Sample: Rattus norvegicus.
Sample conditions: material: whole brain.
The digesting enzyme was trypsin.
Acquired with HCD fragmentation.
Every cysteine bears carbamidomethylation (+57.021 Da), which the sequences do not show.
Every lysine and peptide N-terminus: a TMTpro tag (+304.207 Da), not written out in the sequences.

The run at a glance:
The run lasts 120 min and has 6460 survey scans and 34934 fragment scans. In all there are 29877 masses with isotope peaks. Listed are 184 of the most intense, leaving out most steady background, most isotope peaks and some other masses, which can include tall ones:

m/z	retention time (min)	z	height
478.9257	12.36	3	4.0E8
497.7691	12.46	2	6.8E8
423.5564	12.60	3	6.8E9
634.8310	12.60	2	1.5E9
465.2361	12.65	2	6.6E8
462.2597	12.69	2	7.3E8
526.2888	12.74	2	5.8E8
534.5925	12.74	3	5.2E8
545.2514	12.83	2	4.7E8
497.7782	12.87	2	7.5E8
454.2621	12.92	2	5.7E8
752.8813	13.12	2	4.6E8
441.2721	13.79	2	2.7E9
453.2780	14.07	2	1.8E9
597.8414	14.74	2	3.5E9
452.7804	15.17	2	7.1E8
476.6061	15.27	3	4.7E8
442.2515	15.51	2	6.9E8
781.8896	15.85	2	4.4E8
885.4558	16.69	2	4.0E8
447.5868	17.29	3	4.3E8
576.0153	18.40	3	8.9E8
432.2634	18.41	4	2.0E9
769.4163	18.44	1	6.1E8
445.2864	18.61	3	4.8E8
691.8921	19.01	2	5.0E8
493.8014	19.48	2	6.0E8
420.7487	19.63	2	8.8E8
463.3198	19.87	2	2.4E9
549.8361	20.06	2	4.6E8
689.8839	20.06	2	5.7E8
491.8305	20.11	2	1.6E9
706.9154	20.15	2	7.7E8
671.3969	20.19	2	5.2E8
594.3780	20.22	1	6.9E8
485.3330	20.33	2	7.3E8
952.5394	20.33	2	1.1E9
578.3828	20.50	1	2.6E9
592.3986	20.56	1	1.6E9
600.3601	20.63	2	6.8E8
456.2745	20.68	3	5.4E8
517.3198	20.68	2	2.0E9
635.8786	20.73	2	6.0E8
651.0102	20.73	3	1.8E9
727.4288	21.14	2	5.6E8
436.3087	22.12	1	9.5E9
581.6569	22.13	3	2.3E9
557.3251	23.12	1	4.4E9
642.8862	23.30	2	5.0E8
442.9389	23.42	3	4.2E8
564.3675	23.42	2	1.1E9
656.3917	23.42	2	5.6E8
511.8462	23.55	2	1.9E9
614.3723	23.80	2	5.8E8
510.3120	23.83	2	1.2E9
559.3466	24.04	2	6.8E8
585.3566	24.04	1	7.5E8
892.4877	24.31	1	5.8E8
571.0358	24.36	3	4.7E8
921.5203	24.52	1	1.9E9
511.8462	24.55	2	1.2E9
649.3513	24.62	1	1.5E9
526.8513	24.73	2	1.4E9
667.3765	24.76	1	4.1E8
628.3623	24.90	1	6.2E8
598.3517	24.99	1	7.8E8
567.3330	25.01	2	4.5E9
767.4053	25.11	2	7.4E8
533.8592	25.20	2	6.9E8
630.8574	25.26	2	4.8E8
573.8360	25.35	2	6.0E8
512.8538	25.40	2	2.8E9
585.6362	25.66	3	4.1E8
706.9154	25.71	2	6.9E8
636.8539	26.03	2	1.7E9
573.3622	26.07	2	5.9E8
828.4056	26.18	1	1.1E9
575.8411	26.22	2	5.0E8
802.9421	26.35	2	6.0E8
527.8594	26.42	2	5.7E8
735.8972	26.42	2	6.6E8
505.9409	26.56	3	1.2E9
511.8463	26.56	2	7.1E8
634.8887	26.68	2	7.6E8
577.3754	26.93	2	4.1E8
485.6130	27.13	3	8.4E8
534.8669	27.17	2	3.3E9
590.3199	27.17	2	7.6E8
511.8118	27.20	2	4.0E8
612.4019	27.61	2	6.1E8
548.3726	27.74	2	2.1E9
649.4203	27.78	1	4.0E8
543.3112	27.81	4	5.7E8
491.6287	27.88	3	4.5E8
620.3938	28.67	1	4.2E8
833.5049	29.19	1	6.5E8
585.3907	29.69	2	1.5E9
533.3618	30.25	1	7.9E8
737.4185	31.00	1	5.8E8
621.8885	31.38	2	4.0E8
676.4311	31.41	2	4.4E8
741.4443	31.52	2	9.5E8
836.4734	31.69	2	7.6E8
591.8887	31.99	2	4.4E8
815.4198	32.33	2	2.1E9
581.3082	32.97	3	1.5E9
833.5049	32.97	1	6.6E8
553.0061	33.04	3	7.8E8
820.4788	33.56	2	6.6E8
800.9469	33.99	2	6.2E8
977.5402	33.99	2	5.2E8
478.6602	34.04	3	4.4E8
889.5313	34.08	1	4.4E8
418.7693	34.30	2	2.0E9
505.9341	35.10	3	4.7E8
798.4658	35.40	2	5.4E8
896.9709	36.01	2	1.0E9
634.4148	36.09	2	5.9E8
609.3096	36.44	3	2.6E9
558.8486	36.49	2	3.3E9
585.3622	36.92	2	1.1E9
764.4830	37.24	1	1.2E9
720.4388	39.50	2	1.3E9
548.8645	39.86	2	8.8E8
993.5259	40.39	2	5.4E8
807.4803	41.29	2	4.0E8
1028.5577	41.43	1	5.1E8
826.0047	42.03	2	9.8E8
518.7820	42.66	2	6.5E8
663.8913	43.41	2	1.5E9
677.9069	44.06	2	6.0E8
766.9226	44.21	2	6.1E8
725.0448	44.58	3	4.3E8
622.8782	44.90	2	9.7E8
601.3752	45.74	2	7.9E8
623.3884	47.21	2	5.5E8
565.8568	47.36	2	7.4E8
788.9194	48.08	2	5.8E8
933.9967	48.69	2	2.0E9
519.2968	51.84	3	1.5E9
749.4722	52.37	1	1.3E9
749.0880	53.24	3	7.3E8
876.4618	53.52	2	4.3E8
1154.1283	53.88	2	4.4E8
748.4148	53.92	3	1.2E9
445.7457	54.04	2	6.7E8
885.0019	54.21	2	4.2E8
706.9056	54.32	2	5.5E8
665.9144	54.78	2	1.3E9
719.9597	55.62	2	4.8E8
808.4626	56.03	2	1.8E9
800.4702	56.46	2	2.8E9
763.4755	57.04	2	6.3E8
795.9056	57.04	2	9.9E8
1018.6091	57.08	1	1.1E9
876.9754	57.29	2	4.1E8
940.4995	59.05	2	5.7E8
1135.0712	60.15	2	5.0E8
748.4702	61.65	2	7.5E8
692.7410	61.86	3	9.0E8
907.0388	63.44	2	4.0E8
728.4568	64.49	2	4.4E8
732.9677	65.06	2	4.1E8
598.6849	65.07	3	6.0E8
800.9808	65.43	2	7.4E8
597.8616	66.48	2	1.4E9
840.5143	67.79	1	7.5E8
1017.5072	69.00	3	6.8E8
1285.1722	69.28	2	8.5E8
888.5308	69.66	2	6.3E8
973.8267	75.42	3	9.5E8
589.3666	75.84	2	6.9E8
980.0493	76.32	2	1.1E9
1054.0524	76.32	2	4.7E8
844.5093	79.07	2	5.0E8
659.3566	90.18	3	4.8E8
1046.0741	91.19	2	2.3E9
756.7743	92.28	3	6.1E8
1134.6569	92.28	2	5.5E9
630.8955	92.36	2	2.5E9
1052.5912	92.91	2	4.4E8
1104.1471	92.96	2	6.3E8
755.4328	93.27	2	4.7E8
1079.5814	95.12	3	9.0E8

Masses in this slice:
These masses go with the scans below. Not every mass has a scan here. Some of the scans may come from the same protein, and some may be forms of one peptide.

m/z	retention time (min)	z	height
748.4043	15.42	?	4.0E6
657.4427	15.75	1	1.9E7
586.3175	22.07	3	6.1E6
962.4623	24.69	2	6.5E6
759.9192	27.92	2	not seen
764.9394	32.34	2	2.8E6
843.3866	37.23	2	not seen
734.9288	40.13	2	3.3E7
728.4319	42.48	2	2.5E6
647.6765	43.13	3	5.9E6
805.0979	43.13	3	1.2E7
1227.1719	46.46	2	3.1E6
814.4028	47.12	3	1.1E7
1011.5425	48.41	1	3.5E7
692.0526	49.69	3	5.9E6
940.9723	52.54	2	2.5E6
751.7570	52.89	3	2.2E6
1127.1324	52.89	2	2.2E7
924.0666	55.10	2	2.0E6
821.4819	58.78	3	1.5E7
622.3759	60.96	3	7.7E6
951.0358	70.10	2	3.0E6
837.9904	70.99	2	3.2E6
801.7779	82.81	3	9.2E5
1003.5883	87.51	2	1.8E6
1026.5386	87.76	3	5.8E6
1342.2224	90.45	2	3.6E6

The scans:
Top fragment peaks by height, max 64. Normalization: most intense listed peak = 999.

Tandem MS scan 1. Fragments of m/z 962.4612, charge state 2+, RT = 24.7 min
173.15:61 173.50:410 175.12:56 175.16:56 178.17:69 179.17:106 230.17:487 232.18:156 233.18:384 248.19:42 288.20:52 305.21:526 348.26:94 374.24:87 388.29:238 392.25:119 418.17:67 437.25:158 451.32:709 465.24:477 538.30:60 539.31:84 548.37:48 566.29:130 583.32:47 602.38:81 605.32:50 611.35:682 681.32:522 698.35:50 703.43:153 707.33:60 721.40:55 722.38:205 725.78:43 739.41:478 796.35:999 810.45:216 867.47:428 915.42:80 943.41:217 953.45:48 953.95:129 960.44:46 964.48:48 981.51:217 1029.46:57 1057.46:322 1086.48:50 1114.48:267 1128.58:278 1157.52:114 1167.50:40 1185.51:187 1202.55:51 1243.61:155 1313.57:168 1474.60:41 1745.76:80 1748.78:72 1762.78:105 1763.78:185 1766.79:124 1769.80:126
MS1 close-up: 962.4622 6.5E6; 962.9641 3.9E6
First choice: CTDDFNGAQCK, probability 99%
Source protein: 26S proteasome regulatory subunit 6A (Psmc3, Q63569)
Explained peaks: whole tag = 305.21 | a1 = 437.25 | y1 = 451.32 | b1 = 465.24 | a2 = 538.30 | b2 = 566.29 | y2 = 611.35 | b3 = 681.32 | y3-H2O = 721.40 | y3-NH3 = 722.38 | y3 = 739.41 | b4 = 796.35 | y4 = 810.45 | y5 = 867.47 | a5 = 915.42 | b5 = 943.41 | prec-H2O++ = 953.45 | prec-NH3++ = 953.95 | y6-NH3 = 964.48 | y6 = 981.51 | a6 = 1029.46 | b6 = 1057.46 | a7 = 1086.48 | b7 = 1114.48 | y7 = 1128.58 | a8 = 1157.52 | b8-H2O = 1167.50 | b8 = 1185.51 | y8 = 1243.61 | b9 = 1313.57

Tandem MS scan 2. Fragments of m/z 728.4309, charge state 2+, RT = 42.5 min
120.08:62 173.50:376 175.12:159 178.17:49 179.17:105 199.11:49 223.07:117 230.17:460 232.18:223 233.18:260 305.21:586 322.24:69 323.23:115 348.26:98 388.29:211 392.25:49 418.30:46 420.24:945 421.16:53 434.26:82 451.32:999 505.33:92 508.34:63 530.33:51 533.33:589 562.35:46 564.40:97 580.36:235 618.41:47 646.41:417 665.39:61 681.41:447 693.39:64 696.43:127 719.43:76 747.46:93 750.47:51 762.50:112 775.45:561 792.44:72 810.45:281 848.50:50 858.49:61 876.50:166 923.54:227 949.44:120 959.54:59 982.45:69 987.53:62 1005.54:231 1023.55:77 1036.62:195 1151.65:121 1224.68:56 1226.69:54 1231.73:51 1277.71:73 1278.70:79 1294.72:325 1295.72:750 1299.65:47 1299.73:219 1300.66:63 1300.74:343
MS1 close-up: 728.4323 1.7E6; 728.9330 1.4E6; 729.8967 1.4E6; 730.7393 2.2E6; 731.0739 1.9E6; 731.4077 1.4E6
First choice: DILETEK, probability 99%
Source protein: Ciliary rootlet coiled-coil, rootletin family member 2 (Crocc2, A0A8I6ABS7)
Explained peaks: whole tag = 305.21 | a1 = 392.25 | b1 = 420.24 | y1 = 451.32 | a2 = 505.33 | b2 = 533.33 | y2-H2O = 562.35 | y2 = 580.36 | a3 = 618.41 | b3 = 646.41 | y3 = 681.41 | prec-H2O++ = 719.43 | a4 = 747.46 | b4 = 775.45 | y4-H2O = 792.44 | y4 = 810.45 | a5 = 848.50 | b5-H2O = 858.49 | b5 = 876.50 | y5 = 923.54 | b6-H2O = 987.53 | b6 = 1005.54 | y6 = 1036.62

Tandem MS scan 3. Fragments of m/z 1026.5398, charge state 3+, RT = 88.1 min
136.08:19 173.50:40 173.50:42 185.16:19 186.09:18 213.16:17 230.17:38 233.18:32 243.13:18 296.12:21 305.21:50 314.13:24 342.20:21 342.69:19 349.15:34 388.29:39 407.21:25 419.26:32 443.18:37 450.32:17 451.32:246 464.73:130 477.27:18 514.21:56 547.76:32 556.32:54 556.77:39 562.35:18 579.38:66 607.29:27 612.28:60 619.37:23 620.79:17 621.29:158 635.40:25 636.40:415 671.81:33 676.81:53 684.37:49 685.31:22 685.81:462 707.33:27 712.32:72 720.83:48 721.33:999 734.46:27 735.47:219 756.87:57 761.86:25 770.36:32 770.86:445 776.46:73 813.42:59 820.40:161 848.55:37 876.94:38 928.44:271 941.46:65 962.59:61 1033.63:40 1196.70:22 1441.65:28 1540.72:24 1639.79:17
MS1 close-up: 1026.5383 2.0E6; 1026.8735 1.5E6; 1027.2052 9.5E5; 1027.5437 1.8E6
First choice: NHQEDPSEEAVVLEYANLVGQK, probability 99%
Source protein: Arginyl-tRNA--protein transferase 1 (Ate1, A0A8I6AL43)
Explained peaks: Y immonium = 136.08 | internal-VL-CO = 185.16 | internal-AN = 186.09 | internal-VL = 213.16 | internal-LE = 243.13 | internal-PSE-H2O = 296.12 | whole tag = 305.21 | internal-PSE = 314.13 | internal-VLE = 342.20 | b3++ = 342.69 | internal-YAN = 349.15 | b4++ = 407.21 | b1 = 419.26 | internal-PSEE = 443.18 | y1 = 451.32 | b5++ = 464.73 | internal-PSEEA = 514.21 | b7-H2O++ = 547.76 | b2 = 556.32 | b7++ = 556.77 | y2-NH3 = 562.35 | y2 = 579.38 | b8-H2O++ = 612.28 | y3-NH3 = 619.37 | b8++ = 621.29 | y3 = 636.40 | b9-H2O++ = 676.81 | b3 = 684.37 | b9++ = 685.81 | b10-H2O++ = 712.32 | b10++ = 721.33 | y4 = 735.47 | b11-H2O++ = 761.86 | b11++ = 770.86 | b4 = 813.42 | b12++ = 820.40 | y5 = 848.55 | b13++ = 876.94 | b5 = 928.44 | b14++ = 941.46 | y6 = 962.59 | y7 = 1033.63 | y8 = 1196.70 | b10 = 1441.65 | b11 = 1540.72 | b12 = 1639.79

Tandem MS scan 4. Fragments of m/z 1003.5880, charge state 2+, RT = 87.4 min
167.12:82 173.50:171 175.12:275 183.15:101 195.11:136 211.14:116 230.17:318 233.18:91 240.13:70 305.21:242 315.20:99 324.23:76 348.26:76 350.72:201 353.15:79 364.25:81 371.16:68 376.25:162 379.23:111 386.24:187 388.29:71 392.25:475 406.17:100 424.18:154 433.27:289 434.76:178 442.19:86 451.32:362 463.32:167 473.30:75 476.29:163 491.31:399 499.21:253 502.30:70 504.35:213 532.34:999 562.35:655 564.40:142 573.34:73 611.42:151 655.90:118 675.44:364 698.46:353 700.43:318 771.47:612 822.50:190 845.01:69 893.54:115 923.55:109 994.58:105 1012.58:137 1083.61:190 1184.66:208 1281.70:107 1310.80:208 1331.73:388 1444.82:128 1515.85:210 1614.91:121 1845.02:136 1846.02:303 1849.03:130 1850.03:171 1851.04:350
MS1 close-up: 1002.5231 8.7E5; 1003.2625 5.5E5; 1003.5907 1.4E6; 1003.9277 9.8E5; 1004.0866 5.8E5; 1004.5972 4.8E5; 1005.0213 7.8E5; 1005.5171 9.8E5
First choice: SVAIFTAGQESPIILR, probability 99%
Source protein: E3 ubiquitin-protein ligase UBR5 (Ubr5, Q62671)
Explained peaks: y1 = 175.12 | whole tag = 305.21 | internal-PII = 324.23 | a1 = 364.25 | b1 = 392.25 | internal-QESP = 442.19 | a2 = 463.32 | b2-H2O = 473.30 | b2 = 491.31 | b3 = 562.35 | y5 = 611.42 | b4 = 675.44 | y6 = 698.46 | b5 = 822.50 | b6 = 923.55 | b7 = 994.58 | y9 = 1012.58 | y10 = 1083.61 | y11 = 1184.66 | y12 = 1331.73 | y13 = 1444.82 | y14 = 1515.85 | y15 = 1614.91

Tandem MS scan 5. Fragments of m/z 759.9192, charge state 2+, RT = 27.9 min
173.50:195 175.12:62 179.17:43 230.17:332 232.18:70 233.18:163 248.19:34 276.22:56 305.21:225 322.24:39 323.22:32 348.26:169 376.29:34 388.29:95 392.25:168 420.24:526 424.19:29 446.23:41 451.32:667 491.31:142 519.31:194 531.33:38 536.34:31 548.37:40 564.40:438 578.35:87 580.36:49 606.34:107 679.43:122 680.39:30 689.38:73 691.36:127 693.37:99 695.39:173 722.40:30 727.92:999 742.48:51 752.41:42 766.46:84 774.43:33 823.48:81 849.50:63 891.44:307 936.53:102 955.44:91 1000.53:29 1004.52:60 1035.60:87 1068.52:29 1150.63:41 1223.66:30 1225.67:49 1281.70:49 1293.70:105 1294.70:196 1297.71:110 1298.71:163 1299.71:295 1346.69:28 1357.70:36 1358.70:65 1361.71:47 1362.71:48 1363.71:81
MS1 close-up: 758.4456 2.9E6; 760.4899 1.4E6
First choice: DVSM(+15.99)SDLK, probability 99%
Source protein: Exocyst complex component (Exoc6b, A0ABK0M2U2)
Explained peaks: whole tag = 305.21 | a1 = 392.25 | b1 = 420.24 | y1 = 451.32 | a2 = 491.31 | b2 = 519.31 | y2 = 564.40 | a3 = 578.35 | b3 = 606.34 | y3 = 679.43 | b4-CH4SO = 689.38 | prec-CH4SO++ = 727.92 | y4 = 766.46 | y5-CH4SO = 849.50 | b6-CH4SO = 891.44 | y6-CH4SO = 936.53 | b6 = 955.44 | y6 = 1000.53 | b7-CH4SO = 1004.52 | y7-CH4SO = 1035.60 | b7 = 1068.52

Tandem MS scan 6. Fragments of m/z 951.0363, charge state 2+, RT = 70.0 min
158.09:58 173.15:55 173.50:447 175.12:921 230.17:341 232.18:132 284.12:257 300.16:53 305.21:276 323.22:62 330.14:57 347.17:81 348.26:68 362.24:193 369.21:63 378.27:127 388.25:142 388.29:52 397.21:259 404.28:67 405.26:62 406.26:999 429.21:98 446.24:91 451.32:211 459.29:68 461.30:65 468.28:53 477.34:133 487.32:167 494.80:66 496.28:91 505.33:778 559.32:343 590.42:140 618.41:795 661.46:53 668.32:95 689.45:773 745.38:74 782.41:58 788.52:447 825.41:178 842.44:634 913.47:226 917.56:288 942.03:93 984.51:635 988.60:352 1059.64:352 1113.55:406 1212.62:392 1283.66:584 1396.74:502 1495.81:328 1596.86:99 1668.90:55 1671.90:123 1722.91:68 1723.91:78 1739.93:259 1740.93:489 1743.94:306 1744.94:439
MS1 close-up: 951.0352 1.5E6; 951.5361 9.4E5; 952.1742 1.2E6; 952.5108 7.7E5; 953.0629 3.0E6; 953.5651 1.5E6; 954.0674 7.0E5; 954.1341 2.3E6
First choice: TVLAVEAAPGELVGDR, probability 99%
Source protein: TBC1 domain family, member 2B (Tbc1d2b, A0A8I6ALB6)
Explained peaks: y1-NH3 = 158.09 | y1 = 175.12 | internal-PGE = 284.12 | internal-AVE = 300.16 | whole tag = 305.21 | y3-NH3 = 330.14 | y3 = 347.17 | a1 = 378.27 | internal-PGEL = 397.21 | b1 = 406.26 | y4-NH3 = 429.21 | y4 = 446.24 | a2 = 477.34 | b2-H2O = 487.32 | internal-PGELV = 496.28 | b2 = 505.33 | y5 = 559.32 | a3 = 590.42 | b3 = 618.41 | a4 = 661.46 | b4 = 689.45 | y7 = 745.38 | b5 = 788.52 | y8-NH3 = 825.41 | y8 = 842.44 | y9 = 913.47 | b6 = 917.56 | prec-H2O++ = 942.03 | y10 = 984.51 | b7 = 988.60 | b8 = 1059.64 | y11 = 1113.55 | y12 = 1212.62 | y13 = 1283.66 | y14 = 1396.74 | y15 = 1495.81

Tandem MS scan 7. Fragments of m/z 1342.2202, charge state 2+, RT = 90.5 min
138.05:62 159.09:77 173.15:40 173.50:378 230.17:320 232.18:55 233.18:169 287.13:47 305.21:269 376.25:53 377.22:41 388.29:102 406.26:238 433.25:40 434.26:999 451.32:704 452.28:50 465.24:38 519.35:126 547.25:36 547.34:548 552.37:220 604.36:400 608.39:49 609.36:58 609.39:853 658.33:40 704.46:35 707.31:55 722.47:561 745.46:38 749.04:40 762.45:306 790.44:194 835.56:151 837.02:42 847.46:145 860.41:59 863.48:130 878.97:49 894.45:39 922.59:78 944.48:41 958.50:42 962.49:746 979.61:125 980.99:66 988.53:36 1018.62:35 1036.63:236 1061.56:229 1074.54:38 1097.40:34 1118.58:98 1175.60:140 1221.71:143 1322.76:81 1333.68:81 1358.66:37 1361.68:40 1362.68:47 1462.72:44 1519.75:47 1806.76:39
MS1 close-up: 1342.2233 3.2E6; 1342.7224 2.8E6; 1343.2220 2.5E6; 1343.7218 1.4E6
First choice: EIGWGDVGGWTGQGGSILGTK, probability 99%
Source protein: ATP-dependent 6-phosphofructokinase, platelet type (Pfkp, P47860)
Explained peaks: W immonium = 159.09 | internal-TGQ = 287.13 | whole tag = 305.21 | a1 = 406.26 | b1 = 434.26 | y1 = 451.32 | a2 = 519.35 | b2 = 547.34 | y2 = 552.37 | b3 = 604.36 | y3 = 609.39 | y4-H2O = 704.46 | y4 = 722.47 | a4 = 762.45 | b4 = 790.44 | y5 = 835.56 | b5 = 847.46 | y6 = 922.59 | b6-H2O = 944.48 | b6 = 962.49 | y7 = 979.61 | y8-H2O = 1018.62 | y8 = 1036.63 | b7 = 1061.56 | b8 = 1118.58 | b9 = 1175.60 | y10 = 1221.71 | y11 = 1322.76 | a10 = 1333.68 | b10 = 1361.68 | b10 M+1 = 1362.68 | b11 = 1462.72 | b12 = 1519.75

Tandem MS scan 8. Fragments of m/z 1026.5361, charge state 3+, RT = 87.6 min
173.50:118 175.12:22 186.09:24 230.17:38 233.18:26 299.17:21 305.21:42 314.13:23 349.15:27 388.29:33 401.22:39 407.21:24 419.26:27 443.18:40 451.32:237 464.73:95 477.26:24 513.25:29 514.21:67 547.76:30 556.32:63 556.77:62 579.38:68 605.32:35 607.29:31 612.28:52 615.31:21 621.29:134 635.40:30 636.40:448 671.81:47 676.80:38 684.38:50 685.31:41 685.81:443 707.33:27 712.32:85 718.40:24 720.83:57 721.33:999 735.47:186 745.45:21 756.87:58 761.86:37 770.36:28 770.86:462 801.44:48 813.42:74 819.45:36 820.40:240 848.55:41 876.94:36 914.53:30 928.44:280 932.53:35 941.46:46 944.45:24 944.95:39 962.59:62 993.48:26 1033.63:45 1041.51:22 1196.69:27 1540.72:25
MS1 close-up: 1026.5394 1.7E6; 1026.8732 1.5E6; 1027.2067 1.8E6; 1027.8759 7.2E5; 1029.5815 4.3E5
The same precursor as scan 3 and at about the same time. The peaks in common include scan 3's y1, y2, y3, y4, y5, y6, y7 and y8.
First choice: NHQEDPSEEAVVLEYANLVGQK, probability 99%
Source protein: Arginyl-tRNA--protein transferase 1 (Ate1, A0A8I6AL43)
Explained peaks: internal-AN = 186.09 | internal-ANL = 299.17 | whole tag = 305.21 | internal-PSE = 314.13 | internal-YAN = 349.15 | b4++ = 407.21 | b1 = 419.26 | internal-PSEE = 443.18 | y1 = 451.32 | b5++ = 464.73 | b6++ = 513.25 | internal-PSEEA = 514.21 | b7-H2O++ = 547.76 | b2 = 556.32 | b7++ = 556.77 | y2 = 579.38 | b8-H2O++ = 612.28 | b8++ = 621.29 | y3 = 636.40 | b9-H2O++ = 676.80 | b3 = 684.38 | b9++ = 685.81 | b10-H2O++ = 712.32 | b10++ = 721.33 | y4 = 735.47 | b11-H2O++ = 761.86 | b11++ = 770.86 | b4 = 813.42 | b12++ = 820.40 | y5 = 848.55 | b13++ = 876.94 | b5 = 928.44 | b14++ = 941.46 | y6 = 962.59 | y7 = 1033.63 | y8 = 1196.69 | b11 = 1540.72

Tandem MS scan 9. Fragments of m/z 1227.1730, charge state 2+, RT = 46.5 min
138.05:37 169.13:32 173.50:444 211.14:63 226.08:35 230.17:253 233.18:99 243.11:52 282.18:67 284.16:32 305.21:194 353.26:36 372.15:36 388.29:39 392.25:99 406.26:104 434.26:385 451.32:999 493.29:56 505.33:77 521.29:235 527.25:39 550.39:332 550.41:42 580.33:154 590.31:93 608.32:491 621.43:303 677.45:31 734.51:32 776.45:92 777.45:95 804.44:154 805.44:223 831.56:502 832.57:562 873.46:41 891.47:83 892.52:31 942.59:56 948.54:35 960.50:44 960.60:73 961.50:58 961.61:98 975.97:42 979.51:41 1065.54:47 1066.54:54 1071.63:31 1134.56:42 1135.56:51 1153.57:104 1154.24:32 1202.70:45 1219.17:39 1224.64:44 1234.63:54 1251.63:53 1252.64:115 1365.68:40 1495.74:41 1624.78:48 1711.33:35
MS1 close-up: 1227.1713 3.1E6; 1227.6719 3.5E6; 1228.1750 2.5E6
First choice: ESSPVSSSSVNQEPLAVK, probability 99%
Source protein: DmX-like protein 1 (Dmxl1, A0A8I5ZU67)
Explained peaks: internal-PL = 211.14 | internal-NQ = 243.11 | internal-PLA = 282.18 | internal-SPV = 284.16 | whole tag = 305.21 | internal-NQE = 372.15 | a1 = 406.26 | b1 = 434.26 | y1 = 451.32 | a2 = 493.29 | b2 = 521.29 | y2 = 550.39 | a3 = 580.33 | b3-H2O = 590.31 | b3 = 608.32 | y3 = 621.43 | y4 = 734.51 | a5 = 776.45 | b5 = 804.44 | y5 = 831.56 | b6-H2O = 873.46 | b6 = 891.47 | y6-H2O = 942.59 | b7-H2O = 960.50 | y6 = 960.60 | b8 = 1065.54 | b8 M+1 = 1066.54 | y7-NH3 = 1071.63 | b9-H2O = 1134.56 | b9-H2O M+1 = 1135.56 | y8 = 1202.70 | b10 = 1251.63 | b11 = 1365.68

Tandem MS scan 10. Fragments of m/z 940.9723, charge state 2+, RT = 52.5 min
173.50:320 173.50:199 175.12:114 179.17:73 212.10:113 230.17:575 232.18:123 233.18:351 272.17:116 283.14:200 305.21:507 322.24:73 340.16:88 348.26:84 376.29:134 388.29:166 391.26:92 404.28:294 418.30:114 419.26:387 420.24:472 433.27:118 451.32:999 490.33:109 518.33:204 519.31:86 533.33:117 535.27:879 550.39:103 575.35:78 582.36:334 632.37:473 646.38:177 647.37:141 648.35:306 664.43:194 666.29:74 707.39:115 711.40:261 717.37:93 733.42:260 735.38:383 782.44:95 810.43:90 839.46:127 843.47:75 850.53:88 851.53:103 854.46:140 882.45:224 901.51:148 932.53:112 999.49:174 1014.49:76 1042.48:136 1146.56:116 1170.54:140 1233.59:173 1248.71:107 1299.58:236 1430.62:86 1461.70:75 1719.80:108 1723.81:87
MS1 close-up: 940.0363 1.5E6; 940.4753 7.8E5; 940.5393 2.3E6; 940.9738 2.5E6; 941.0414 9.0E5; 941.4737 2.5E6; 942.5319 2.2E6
First choice: DDLSFCQEMK, probability 99%
Source protein: Neurofibromin (Nf1, P97526)
Explained peaks: whole tag = 305.21 | b1 = 420.24 | y1 = 451.32 | b2 = 535.27 | y2 = 582.36 | b3 = 648.35 | a4 = 707.39 | y3 = 711.40 | b4-H2O = 717.37 | b4 = 735.38 | y4 = 839.46 | a5 = 854.46 | b5 = 882.45 | y5 = 999.49 | a6 = 1014.49 | b6 = 1042.48 | y6 = 1146.56 | b7 = 1170.54 | y7 = 1233.59 | b8 = 1299.58 | b9 = 1430.62 | y9 = 1461.70
Looks chimeric with: NVNPNWSVNVK/2 at m/z 940.04, with b2 = 518.33 | y2 = 550.39 | b3 = 632.37 | y3 = 664.43 | b5 = 843.47 | y5 = 850.53

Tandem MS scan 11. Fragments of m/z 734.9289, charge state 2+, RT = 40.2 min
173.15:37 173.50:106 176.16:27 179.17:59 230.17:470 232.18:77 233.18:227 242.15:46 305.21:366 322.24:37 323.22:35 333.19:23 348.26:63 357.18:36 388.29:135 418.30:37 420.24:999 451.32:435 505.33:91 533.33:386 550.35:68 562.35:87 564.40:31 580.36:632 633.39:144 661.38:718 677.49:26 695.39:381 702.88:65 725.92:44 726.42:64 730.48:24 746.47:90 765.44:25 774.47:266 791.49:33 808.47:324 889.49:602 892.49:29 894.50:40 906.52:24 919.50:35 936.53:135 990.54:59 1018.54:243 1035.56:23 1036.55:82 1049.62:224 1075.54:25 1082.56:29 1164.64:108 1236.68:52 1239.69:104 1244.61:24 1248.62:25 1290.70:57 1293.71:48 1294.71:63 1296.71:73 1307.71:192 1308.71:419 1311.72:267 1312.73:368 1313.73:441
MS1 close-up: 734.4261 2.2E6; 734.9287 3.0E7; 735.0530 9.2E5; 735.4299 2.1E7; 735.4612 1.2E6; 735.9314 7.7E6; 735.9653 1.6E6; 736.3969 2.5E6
First choice: DLQLDEK, probability 85%
Source protein: Ral GTPase-activating protein subunit alpha-1 (Ralgapa1, O55007)
Explained peaks: internal-LQ = 242.15 | whole tag = 305.21 | internal-QLD = 357.18 | b1 = 420.24 | y1 = 451.32 | a2 = 505.33 | b2 = 533.33 | y2-H2O = 562.35 | y2 = 580.36 | a3 = 633.39 | b3 = 661.38 | y3 = 695.39 | prec-H2O++ = 725.92 | prec-NH3++ = 726.42 | a4 = 746.47 | b4 = 774.47 | y4 = 808.47 | b5 = 889.49 | y5-NH3 = 919.50 | y5 = 936.53 | a6 = 990.54 | b6 = 1018.54 | y6 = 1049.62

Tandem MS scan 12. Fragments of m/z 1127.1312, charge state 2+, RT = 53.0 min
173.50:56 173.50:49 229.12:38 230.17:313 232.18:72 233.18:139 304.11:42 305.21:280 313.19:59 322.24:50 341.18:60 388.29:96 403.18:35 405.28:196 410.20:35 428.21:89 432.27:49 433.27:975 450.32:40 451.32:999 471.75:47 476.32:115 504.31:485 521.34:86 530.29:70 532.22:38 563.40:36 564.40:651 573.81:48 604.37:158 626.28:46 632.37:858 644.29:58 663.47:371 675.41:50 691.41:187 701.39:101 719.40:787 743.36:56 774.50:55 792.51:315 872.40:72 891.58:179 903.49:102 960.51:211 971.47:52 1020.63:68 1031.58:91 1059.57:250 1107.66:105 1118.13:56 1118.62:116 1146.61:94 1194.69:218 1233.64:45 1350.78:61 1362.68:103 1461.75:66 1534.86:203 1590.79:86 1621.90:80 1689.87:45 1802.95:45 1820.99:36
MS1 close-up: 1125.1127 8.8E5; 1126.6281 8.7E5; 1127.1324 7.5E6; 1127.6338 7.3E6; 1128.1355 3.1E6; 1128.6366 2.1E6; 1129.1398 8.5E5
First choice: QAQSPSGVSSEVEVLK, probability 99%
Source protein: PTPRF interacting protein alpha 2 (Ppfia2, A0A8I6AM56)
Explained peaks: internal-EV = 229.12 | internal-SSE = 304.11 | whole tag = 305.21 | internal-PSGV = 341.18 | internal-VSSE = 403.18 | a1 = 405.28 | internal-PSGVS = 428.21 | b1 = 433.27 | y1 = 451.32 | a2 = 476.32 | b2 = 504.31 | y2 = 564.40 | a3 = 604.37 | b3 = 632.37 | y3 = 663.47 | a4 = 691.41 | b4-H2O = 701.39 | b4 = 719.40 | y4-H2O = 774.50 | y4 = 792.51 | y5 = 891.58 | b6 = 903.49 | b7 = 960.51 | y6 = 1020.63 | a8 = 1031.58 | b8 = 1059.57 | y7 = 1107.66 | prec-H2O++ = 1118.13 | prec-NH3++ = 1118.62 | b9 = 1146.61 | y8 = 1194.69 | b10 = 1233.64 | y10 = 1350.78 | b11 = 1362.68 | b12 = 1461.75 | y12 = 1534.86 | b13 = 1590.79 | y13 = 1621.90 | b14 = 1689.87 | b15 = 1802.95 | y15 = 1820.99

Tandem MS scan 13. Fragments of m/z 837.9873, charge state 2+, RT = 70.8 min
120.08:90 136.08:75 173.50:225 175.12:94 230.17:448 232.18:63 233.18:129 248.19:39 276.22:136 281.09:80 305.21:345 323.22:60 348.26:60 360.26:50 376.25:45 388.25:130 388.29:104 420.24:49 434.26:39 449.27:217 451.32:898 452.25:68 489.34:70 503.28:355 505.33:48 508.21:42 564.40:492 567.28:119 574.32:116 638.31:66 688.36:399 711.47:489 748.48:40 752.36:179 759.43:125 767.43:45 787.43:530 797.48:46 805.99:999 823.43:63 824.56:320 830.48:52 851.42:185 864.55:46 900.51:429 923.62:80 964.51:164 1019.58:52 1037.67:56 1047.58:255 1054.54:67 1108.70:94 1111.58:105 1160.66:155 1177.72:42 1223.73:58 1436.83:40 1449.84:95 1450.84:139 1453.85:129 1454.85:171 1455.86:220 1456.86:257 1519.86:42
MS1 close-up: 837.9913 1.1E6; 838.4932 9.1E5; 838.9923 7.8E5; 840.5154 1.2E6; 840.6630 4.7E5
First choice: M(+15.99)DANVLFLK, probability 99%
Source protein: Sulfotransferase 4A1 (Sult4a1, P63047)
Explained peaks: F immonium = 120.08 | whole tag = 305.21 | y1 = 451.32 | b1 = 452.25 | b2-CH4SO = 503.28 | y2 = 564.40 | b2 = 567.28 | b3-CH4SO = 574.32 | b3 = 638.31 | b4-CH4SO = 688.36 | y3 = 711.47 | b4 = 752.36 | b5-CH4SO = 787.43 | prec-CH4SO++ = 805.99 | a5 = 823.43 | y4 = 824.56 | b5 = 851.42 | b6-CH4SO = 900.51 | y5 = 923.62 | b6 = 964.51 | y6 = 1037.67 | b7-CH4SO = 1047.58 | y7 = 1108.70 | b7 = 1111.58 | b8-CH4SO = 1160.66 | y8 = 1223.73

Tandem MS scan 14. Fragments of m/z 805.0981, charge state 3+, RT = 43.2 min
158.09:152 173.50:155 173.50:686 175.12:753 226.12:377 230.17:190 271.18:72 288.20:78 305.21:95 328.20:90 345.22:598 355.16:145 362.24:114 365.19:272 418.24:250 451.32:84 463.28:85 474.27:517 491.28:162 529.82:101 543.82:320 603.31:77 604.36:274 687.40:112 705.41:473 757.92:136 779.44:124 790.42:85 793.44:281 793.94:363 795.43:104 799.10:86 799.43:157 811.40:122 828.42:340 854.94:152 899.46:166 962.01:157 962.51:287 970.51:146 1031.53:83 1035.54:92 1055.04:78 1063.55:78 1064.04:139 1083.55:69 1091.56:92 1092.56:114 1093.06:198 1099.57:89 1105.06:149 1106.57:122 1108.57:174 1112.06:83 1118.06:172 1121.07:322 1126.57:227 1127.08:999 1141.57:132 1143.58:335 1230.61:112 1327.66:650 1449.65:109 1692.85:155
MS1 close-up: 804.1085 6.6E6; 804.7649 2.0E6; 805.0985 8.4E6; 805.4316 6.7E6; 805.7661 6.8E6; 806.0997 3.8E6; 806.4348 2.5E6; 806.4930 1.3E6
First choice: GELTPQRPSPFAPQEEGLR, probability 99%
Source protein: 5E5 antigen (Q63003)
Explained peaks: y1-NH3 = 158.09 | y1 = 175.12 | internal-PQ = 226.12 | y2-NH3 = 271.18 | y2 = 288.20 | whole tag = 305.21 | y3-NH3 = 328.20 | y3 = 345.22 | internal-PQE = 355.16 | b1 = 362.24 | a2 = 463.28 | y4 = 474.27 | b2 = 491.28 | b7++ = 543.82 | y5 = 603.31 | b3 = 604.36 | b4-H2O = 687.40 | b4 = 705.41 | b11++ = 757.92 | b12++ = 793.44 | b12++ M+1 = 793.94 | prec-H2O+++ = 799.10 | prec-NH3+++ = 799.43 | y7-NH3 = 811.40 | y7 = 828.42 | y15++ = 854.94 | y8 = 899.46 | y17++ = 962.01 | y17++ M+1 = 962.51 | b15++ = 970.51 | b17-NH3++ = 1055.04 | b17++ = 1063.55 | b17++ M+1 = 1064.04 | y10 = 1143.58 | y11 = 1230.61 | y12 = 1327.66

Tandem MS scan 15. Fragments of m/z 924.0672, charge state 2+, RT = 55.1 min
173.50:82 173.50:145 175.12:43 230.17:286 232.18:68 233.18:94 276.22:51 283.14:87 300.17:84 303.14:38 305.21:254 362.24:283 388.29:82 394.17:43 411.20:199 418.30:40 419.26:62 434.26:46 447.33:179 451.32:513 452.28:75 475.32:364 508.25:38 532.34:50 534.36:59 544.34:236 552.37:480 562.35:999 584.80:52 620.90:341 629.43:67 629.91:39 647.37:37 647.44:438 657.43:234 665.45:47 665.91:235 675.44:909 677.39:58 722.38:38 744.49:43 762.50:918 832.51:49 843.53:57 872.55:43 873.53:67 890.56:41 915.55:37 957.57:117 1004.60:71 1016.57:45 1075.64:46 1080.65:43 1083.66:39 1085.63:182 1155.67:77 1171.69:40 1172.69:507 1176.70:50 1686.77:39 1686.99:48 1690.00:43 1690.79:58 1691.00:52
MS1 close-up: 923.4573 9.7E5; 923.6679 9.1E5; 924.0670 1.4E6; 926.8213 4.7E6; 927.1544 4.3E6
First choice: GISIPANQPITK, probability 99%
Source protein: Serine-protein kinase ATM (Atm, A0ABK0LQX5)
Explained peaks: internal-PAN = 283.14 | whole tag = 305.21 | b1 = 362.24 | internal-PANQ = 411.20 | a2 = 447.33 | y1 = 451.32 | b2 = 475.32 | internal-PANQP = 508.25 | a3 = 534.36 | b3-H2O = 544.34 | y2 = 552.37 | b3 = 562.35 | y3-H2O = 647.44 | b4-H2O = 657.43 | y3 = 665.45 | b4 = 675.44 | y4-H2O = 744.49 | y4 = 762.50 | b6 = 843.53 | y5-H2O = 872.55 | y5-NH3 = 873.53 | y5 = 890.56 | prec-NH3++ = 915.55 | b7 = 957.57 | y6 = 1004.60 | y7 = 1075.64 | b8 = 1085.63 | y8-NH3 = 1155.67 | y8 = 1172.69

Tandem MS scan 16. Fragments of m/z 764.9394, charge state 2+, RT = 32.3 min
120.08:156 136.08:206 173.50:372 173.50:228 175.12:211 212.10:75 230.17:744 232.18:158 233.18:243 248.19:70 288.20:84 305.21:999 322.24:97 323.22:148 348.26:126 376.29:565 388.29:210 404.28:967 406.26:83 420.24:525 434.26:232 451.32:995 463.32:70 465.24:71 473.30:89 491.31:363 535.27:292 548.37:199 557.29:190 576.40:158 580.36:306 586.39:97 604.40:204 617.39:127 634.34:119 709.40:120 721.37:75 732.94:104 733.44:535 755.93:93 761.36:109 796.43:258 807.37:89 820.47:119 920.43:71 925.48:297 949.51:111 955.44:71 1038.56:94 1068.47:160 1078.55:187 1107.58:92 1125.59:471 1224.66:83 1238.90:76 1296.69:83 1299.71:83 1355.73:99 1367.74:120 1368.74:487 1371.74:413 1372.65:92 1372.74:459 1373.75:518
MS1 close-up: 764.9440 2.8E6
First choice: VSIESEEK, probability 99%
Source protein: Arginyl-tRNA--protein transferase 1 (Ate1, A0A8I6AL43)
Explained peaks: whole tag = 305.21 | a1 = 376.29 | b1 = 404.28 | y1 = 451.32 | a2 = 463.32 | b2-H2O = 473.30 | b2 = 491.31 | a3 = 576.40 | y2 = 580.36 | b3-H2O = 586.39 | b3 = 604.40 | y3 = 709.40 | b4 = 733.44 | prec-H2O++ = 755.93 | y4 = 796.43 | b5 = 820.47 | y5 = 925.48 | b6 = 949.51 | y6 = 1038.56 | b7 = 1078.55 | y7-H2O = 1107.58 | y7 = 1125.59

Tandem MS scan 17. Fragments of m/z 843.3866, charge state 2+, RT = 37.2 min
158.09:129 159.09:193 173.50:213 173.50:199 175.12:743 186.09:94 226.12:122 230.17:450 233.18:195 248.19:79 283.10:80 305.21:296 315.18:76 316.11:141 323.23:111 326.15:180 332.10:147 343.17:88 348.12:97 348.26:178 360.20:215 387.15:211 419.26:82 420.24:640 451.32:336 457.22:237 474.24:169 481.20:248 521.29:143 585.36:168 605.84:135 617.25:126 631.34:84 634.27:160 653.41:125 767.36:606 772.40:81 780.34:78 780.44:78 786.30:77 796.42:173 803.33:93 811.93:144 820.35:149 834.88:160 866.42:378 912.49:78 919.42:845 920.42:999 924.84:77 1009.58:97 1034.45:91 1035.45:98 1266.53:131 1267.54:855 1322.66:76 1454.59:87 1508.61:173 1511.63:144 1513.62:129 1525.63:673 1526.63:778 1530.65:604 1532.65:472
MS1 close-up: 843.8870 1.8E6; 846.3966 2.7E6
First choice: DTMDVWCNGQR, probability 99%
Source protein: Fas apoptotic inhibitory molecule 1 (Faim, Q8R5H8)
Explained peaks: y1-NH3 = 158.09 | W immonium = 159.09 | y1 = 175.12 | whole tag = 305.21 | internal-CNG = 332.10 | y3-NH3 = 343.17 | internal-TMD = 348.12 | y3 = 360.20 | b1 = 420.24 | y4-NH3 = 457.22 | y4 = 474.24 | b2 = 521.29 | y5-NH3 = 617.25 | y5 = 634.27 | b4 = 767.36 | y6-NH3 = 803.33 | y6 = 820.35 | b5 = 866.42 | y7 = 919.42 | y8 = 1034.45 | y8 M+1 = 1035.45 | y10 = 1266.53

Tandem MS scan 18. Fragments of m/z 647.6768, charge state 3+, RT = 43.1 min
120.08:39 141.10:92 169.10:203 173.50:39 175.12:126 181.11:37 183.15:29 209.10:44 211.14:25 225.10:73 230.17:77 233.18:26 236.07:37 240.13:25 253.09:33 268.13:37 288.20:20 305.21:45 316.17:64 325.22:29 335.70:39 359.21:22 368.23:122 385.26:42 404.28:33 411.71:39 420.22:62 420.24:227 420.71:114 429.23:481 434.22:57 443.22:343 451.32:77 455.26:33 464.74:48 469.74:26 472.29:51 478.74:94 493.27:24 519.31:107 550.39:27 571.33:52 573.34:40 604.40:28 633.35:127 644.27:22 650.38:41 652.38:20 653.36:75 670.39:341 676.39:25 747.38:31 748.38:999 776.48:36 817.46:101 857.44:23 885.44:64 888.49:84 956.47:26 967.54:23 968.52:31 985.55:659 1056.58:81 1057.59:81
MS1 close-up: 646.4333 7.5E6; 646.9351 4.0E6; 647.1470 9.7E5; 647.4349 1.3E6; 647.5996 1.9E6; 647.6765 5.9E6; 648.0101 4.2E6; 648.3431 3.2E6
First choice: DVNDHAPAFPTSPLR, probability 99%
Source protein: Protocadherin-16 (Dchs1, D4ACX8)
Explained peaks: F immonium = 120.08 | internal-AP-CO = 141.10 | internal-AP = 169.10 | y1 = 175.12 | internal-HA-CO = 181.11 | internal-PL-CO = 183.15 | internal-HA = 209.10 | internal-PL = 211.14 | internal-DH-CO = 225.10 | internal-APA = 240.13 | internal-DH = 253.09 | y2 = 288.20 | whole tag = 305.21 | internal-PAF = 316.17 | y6++ = 335.70 | y3-NH3 = 368.23 | y3 = 385.26 | b1 = 420.24 | b5-H2O++ = 434.22 | b5++ = 443.22 | y4-NH3 = 455.26 | b6-H2O++ = 469.74 | y4 = 472.29 | b6++ = 478.74 | b2 = 519.31 | y5 = 573.34 | b3 = 633.35 | y6-H2O = 652.38 | y6-NH3 = 653.36 | y6 = 670.39 | b4 = 748.38 | y7 = 817.46 | a5 = 857.44 | b5 = 885.44 | y8 = 888.49 | b6 = 956.47 | y9-H2O = 967.54 | y9-NH3 = 968.52 | y9 = 985.55 | y10 = 1056.58 | y10 M+1 = 1057.59

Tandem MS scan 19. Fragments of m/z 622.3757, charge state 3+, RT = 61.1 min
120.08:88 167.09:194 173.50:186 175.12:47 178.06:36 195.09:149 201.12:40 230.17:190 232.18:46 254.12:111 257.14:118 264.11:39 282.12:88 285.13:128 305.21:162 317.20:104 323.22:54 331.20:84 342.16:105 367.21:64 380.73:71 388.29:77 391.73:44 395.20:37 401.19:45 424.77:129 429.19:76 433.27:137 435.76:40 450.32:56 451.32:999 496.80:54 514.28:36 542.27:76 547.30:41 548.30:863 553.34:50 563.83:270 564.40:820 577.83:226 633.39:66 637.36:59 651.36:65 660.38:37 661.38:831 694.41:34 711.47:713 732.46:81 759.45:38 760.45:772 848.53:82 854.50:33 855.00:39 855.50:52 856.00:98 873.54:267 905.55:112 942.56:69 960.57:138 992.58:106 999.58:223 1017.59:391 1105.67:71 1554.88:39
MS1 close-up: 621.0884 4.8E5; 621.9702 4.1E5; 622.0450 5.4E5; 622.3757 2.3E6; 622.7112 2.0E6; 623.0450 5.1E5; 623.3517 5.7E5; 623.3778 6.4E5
First choice: QDIVLSGHFIK, probability 99%
Source protein: Kinesin-like protein KIF1A (Kif1a, F1M4A4)
Explained peaks: F immonium = 120.08 | internal-GH-CO = 167.09 | internal-GH = 195.09 | internal-LS = 201.12 | internal-HF-CO = 257.14 | internal-SGH-H2O = 264.11 | internal-SGH = 282.12 | internal-HF = 285.13 | whole tag = 305.21 | internal-GHF = 342.16 | internal-LSGH = 395.20 | y4++ = 424.77 | internal-SGHF = 429.19 | b1 = 433.27 | y1 = 451.32 | y6++ = 496.80 | b2 = 548.30 | y7++ = 553.34 | y2 = 564.40 | b8++ = 577.83 | a3 = 633.39 | b9++ = 651.36 | b3 = 661.38 | y3 = 711.47 | a4 = 732.46 | b4 = 760.45 | y4 = 848.53 | b5 = 873.54 | y5 = 905.55 | b6-H2O = 942.56 | b6 = 960.57 | y6 = 992.58 | b7-H2O = 999.58 | b7 = 1017.59 | y7 = 1105.67

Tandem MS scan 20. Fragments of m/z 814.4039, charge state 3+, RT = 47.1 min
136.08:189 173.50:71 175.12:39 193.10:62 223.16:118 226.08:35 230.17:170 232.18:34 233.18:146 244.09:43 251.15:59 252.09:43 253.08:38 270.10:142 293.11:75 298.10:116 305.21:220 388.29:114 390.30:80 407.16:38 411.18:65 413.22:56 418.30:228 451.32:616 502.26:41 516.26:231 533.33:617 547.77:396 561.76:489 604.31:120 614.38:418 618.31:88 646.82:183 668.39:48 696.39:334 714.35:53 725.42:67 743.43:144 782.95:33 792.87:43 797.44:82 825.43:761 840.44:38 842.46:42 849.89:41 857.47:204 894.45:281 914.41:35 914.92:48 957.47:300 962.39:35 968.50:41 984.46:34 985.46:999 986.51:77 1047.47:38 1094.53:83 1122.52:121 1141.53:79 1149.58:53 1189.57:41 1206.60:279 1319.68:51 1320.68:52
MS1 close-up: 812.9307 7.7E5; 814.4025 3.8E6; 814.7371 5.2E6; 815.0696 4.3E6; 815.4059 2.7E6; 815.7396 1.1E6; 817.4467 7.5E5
First choice: LDYECHIGYENEYK, probability 99%
Source protein: Complement factor H (Cfh, Q91YB6)
Explained peaks: Y immonium = 136.08 | internal-HI-CO = 223.16 | internal-EN-H2O = 226.08 | internal-EN = 244.09 | internal-HI = 251.15 | internal-CH-CO = 270.10 | internal-YE = 293.11 | internal-CH = 298.10 | whole tag = 305.21 | a1 = 390.30 | internal-YEN = 407.16 | internal-CHI = 411.18 | b1 = 418.30 | y1 = 451.32 | b2 = 533.33 | b6++ = 561.76 | y2 = 614.38 | b7++ = 618.31 | b8++ = 646.82 | a3 = 668.39 | b3 = 696.39 | y3-H2O = 725.42 | y3 = 743.43 | b10++ = 792.87 | a4 = 797.44 | b4 = 825.43 | y4-NH3 = 840.44 | b11++ = 849.89 | y4 = 857.47 | b12++ = 914.41 | b12++ M+1 = 914.92 | a5 = 957.47 | y5-H2O = 968.50 | b5 = 985.46 | y5 = 986.51 | a6 = 1094.53 | b6 = 1122.52 | y6 = 1149.58 | y7-NH3 = 1189.57 | y7 = 1206.60 | y8 = 1319.68 | y8 M+1 = 1320.68

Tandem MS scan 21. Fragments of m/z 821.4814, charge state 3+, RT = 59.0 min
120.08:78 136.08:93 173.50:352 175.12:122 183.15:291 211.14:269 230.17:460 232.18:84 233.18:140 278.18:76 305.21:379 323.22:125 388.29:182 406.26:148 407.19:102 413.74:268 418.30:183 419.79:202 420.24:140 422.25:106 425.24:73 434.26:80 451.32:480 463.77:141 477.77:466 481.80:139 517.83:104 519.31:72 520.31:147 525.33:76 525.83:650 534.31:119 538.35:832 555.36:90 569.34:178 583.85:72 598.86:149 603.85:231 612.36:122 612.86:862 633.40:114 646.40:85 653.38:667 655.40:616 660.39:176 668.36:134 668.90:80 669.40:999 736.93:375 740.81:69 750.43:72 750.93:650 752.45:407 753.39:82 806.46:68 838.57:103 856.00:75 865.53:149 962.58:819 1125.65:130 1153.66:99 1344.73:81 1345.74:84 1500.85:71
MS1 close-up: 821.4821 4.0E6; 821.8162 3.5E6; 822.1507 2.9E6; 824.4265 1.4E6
First choice: TKPDSSLYPLVDSK, probability 99%
Source protein: Serine/arginine repetitive matrix 2 (Srrm2, A0A8I6A2Y2)
Explained peaks: Y immonium = 136.08 | internal-PL-CO = 183.15 | internal-PL = 211.14 | whole tag = 305.21 | b1 = 406.26 | b2++ = 419.79 | internal-PLVD = 425.24 | y1 = 451.32 | y6++ = 481.80 | b4++ = 525.83 | y2 = 538.35 | b5++ = 569.34 | b6-H2O++ = 603.85 | b6++ = 612.86 | y3 = 653.38 | b7-H2O++ = 660.39 | b7++ = 669.40 | b8++ = 750.93 | y4 = 752.45 | b2 = 838.57 | b10++ = 856.00 | y5 = 865.53 | y6 = 962.58 | y7 = 1125.65 | b8 = 1500.85

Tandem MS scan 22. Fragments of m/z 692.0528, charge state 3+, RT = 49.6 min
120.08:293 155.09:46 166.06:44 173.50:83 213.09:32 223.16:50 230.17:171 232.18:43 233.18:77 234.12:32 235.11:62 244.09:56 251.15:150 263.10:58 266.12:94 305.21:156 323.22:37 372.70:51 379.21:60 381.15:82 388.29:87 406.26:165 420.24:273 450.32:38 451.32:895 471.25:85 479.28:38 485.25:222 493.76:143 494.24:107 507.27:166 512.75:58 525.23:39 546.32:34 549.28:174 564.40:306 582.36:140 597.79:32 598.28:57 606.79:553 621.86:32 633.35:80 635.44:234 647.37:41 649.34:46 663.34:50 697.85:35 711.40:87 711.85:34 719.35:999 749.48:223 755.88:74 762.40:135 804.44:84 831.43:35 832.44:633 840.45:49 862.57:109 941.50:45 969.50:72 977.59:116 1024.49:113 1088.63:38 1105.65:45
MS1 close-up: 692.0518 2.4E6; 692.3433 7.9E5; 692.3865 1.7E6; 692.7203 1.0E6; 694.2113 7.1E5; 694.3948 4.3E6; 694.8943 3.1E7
First choice: DSPDLHQDLNALK, probability 99%
Source protein: Mediator of RNA polymerase II transcription subunit 9 (Med9, B2RYF5)
Explained peaks: internal-PD = 213.09 | internal-LH-CO = 223.16 | internal-QD = 244.09 | internal-LH = 251.15 | internal-HQ = 266.12 | whole tag = 305.21 | internal-LHQ = 379.21 | internal-HQD = 381.15 | b1 = 420.24 | y1 = 451.32 | a2 = 479.28 | b6++ = 485.25 | internal-DLHQ = 494.24 | b2 = 507.27 | b7++ = 549.28 | y2 = 564.40 | b8-H2O++ = 597.79 | b8-NH3++ = 598.28 | b8++ = 606.79 | y8++ = 621.86 | y3 = 635.44 | b9++ = 663.34 | b10-NH3++ = 711.85 | b4 = 719.35 | y4 = 749.48 | b11++ = 755.88 | a5 = 804.44 | b5 = 832.44 | y5 = 862.57 | a6 = 941.50 | b6 = 969.50 | y6 = 977.59 | y7-NH3 = 1088.63 | y7 = 1105.65

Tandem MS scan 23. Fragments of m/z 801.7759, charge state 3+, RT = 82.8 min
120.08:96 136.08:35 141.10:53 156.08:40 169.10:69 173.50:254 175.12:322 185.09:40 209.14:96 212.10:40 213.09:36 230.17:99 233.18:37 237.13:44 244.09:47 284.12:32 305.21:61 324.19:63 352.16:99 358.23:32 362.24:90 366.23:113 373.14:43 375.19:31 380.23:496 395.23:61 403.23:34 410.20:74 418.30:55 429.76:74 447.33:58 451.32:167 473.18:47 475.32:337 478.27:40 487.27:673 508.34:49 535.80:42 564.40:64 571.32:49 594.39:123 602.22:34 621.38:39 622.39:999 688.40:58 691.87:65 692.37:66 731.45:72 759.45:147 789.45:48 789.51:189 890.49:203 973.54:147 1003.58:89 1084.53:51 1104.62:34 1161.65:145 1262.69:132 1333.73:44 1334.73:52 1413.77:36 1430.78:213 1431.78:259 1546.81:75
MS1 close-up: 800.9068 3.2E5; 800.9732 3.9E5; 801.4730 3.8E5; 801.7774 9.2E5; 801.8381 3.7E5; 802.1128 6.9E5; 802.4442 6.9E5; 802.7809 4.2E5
First choice: GLFHVDPATGTITTTAILDR, probability 99%
Source protein: Protocadherin-16 (Dchs1, D4ACX8)
Explained peaks: F immonium = 120.08 | internal-PA-CO = 141.10 | internal-PA = 169.10 | y1 = 175.12 | internal-DP-CO = 185.09 | internal-HV-CO = 209.14 | internal-DP = 213.09 | internal-HV = 237.13 | internal-DPA = 284.12 | whole tag = 305.21 | internal-HVD = 352.16 | b1 = 362.24 | internal-TTTA = 375.19 | b4++ = 380.23 | y7++ = 395.23 | y3 = 403.23 | b5++ = 429.76 | a2 = 447.33 | b2 = 475.32 | b6-H2O++ = 478.27 | b6++ = 487.27 | b7++ = 535.80 | b8++ = 571.32 | a3 = 594.39 | b3 = 622.39 | y6 = 688.40 | b11-H2O++ = 691.87 | b11-H2O++ M+1 = 692.37 | a4 = 731.45 | b4 = 759.45 | y7 = 789.45 | y8 = 890.49 | b6 = 973.54 | y9 = 1003.58 | y10 = 1104.62 | y11 = 1161.65 | y12 = 1262.69 | y13 = 1333.73 | y13 M+1 = 1334.73 | y14 = 1430.78 | y14 M+1 = 1431.78

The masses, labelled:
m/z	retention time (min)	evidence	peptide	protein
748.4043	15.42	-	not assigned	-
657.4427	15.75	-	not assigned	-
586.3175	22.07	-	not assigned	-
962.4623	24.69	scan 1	CTDDFNGAQCK	Psmc3
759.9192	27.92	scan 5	DVSM(+15.99)SDLK	Exoc6b
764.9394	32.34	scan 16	VSIESEEK	Ate1
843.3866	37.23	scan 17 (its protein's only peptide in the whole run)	DTMDVWCNGQR	Faim (rests on one peptide)
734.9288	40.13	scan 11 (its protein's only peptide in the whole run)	DLQLDEK	Ralgapa1 (rests on one peptide)
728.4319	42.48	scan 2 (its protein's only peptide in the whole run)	DILETEK	Crocc2 (rests on one peptide)
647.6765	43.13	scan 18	DVNDHAPAFPTSPLR	Dchs1
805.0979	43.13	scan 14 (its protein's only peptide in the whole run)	GELTPQRPSPFAPQEEGLR	5E5 antigen (Q63003) (rests on one peptide)
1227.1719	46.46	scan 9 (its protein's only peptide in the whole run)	ESSPVSSSSVNQEPLAVK	Dmxl1 (rests on one peptide)
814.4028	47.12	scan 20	LDYECHIGYENEYK	Cfh
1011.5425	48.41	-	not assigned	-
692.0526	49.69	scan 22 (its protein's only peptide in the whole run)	DSPDLHQDLNALK	Med9 (rests on one peptide)
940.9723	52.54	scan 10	DDLSFCQEMK	Nf1
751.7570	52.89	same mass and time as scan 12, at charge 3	QAQSPSGVSSEVEVLK	Ppfia2
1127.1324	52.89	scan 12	QAQSPSGVSSEVEVLK	Ppfia2
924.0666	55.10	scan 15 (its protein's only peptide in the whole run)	GISIPANQPITK	Atm (rests on one peptide)
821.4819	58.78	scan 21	TKPDSSLYPLVDSK	Srrm2
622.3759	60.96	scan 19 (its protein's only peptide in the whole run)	QDIVLSGHFIK	Kif1a (rests on one peptide)
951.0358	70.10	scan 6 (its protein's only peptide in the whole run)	TVLAVEAAPGELVGDR	Tbc1d2b (rests on one peptide)
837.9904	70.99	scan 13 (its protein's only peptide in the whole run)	M(+15.99)DANVLFLK	Sult4a1 (rests on one peptide)
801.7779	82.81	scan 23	GLFHVDPATGTITTTAILDR	Dchs1
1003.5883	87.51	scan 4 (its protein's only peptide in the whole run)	SVAIFTAGQESPIILR	Ubr5 (rests on one peptide)
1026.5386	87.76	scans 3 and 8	NHQEDPSEEAVVLEYANLVGQK	Ate1
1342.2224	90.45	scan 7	EIGWGDVGGWTGQGGSILGTK	Pfkp

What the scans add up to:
- Scans 3, 8 and 16: 2 peptides of Arginyl-tRNA--protein transferase 1 (Ate1, A0A8I6AL43). These scans cover residues 149-156 and 532-553 of its 563 residues.
- Scans 18 and 23: 2 peptides of Protocadherin-16 (Dchs1, D4ACX8). These scans cover residues 1945-1959 and 2211-2230 of its 3291 residues.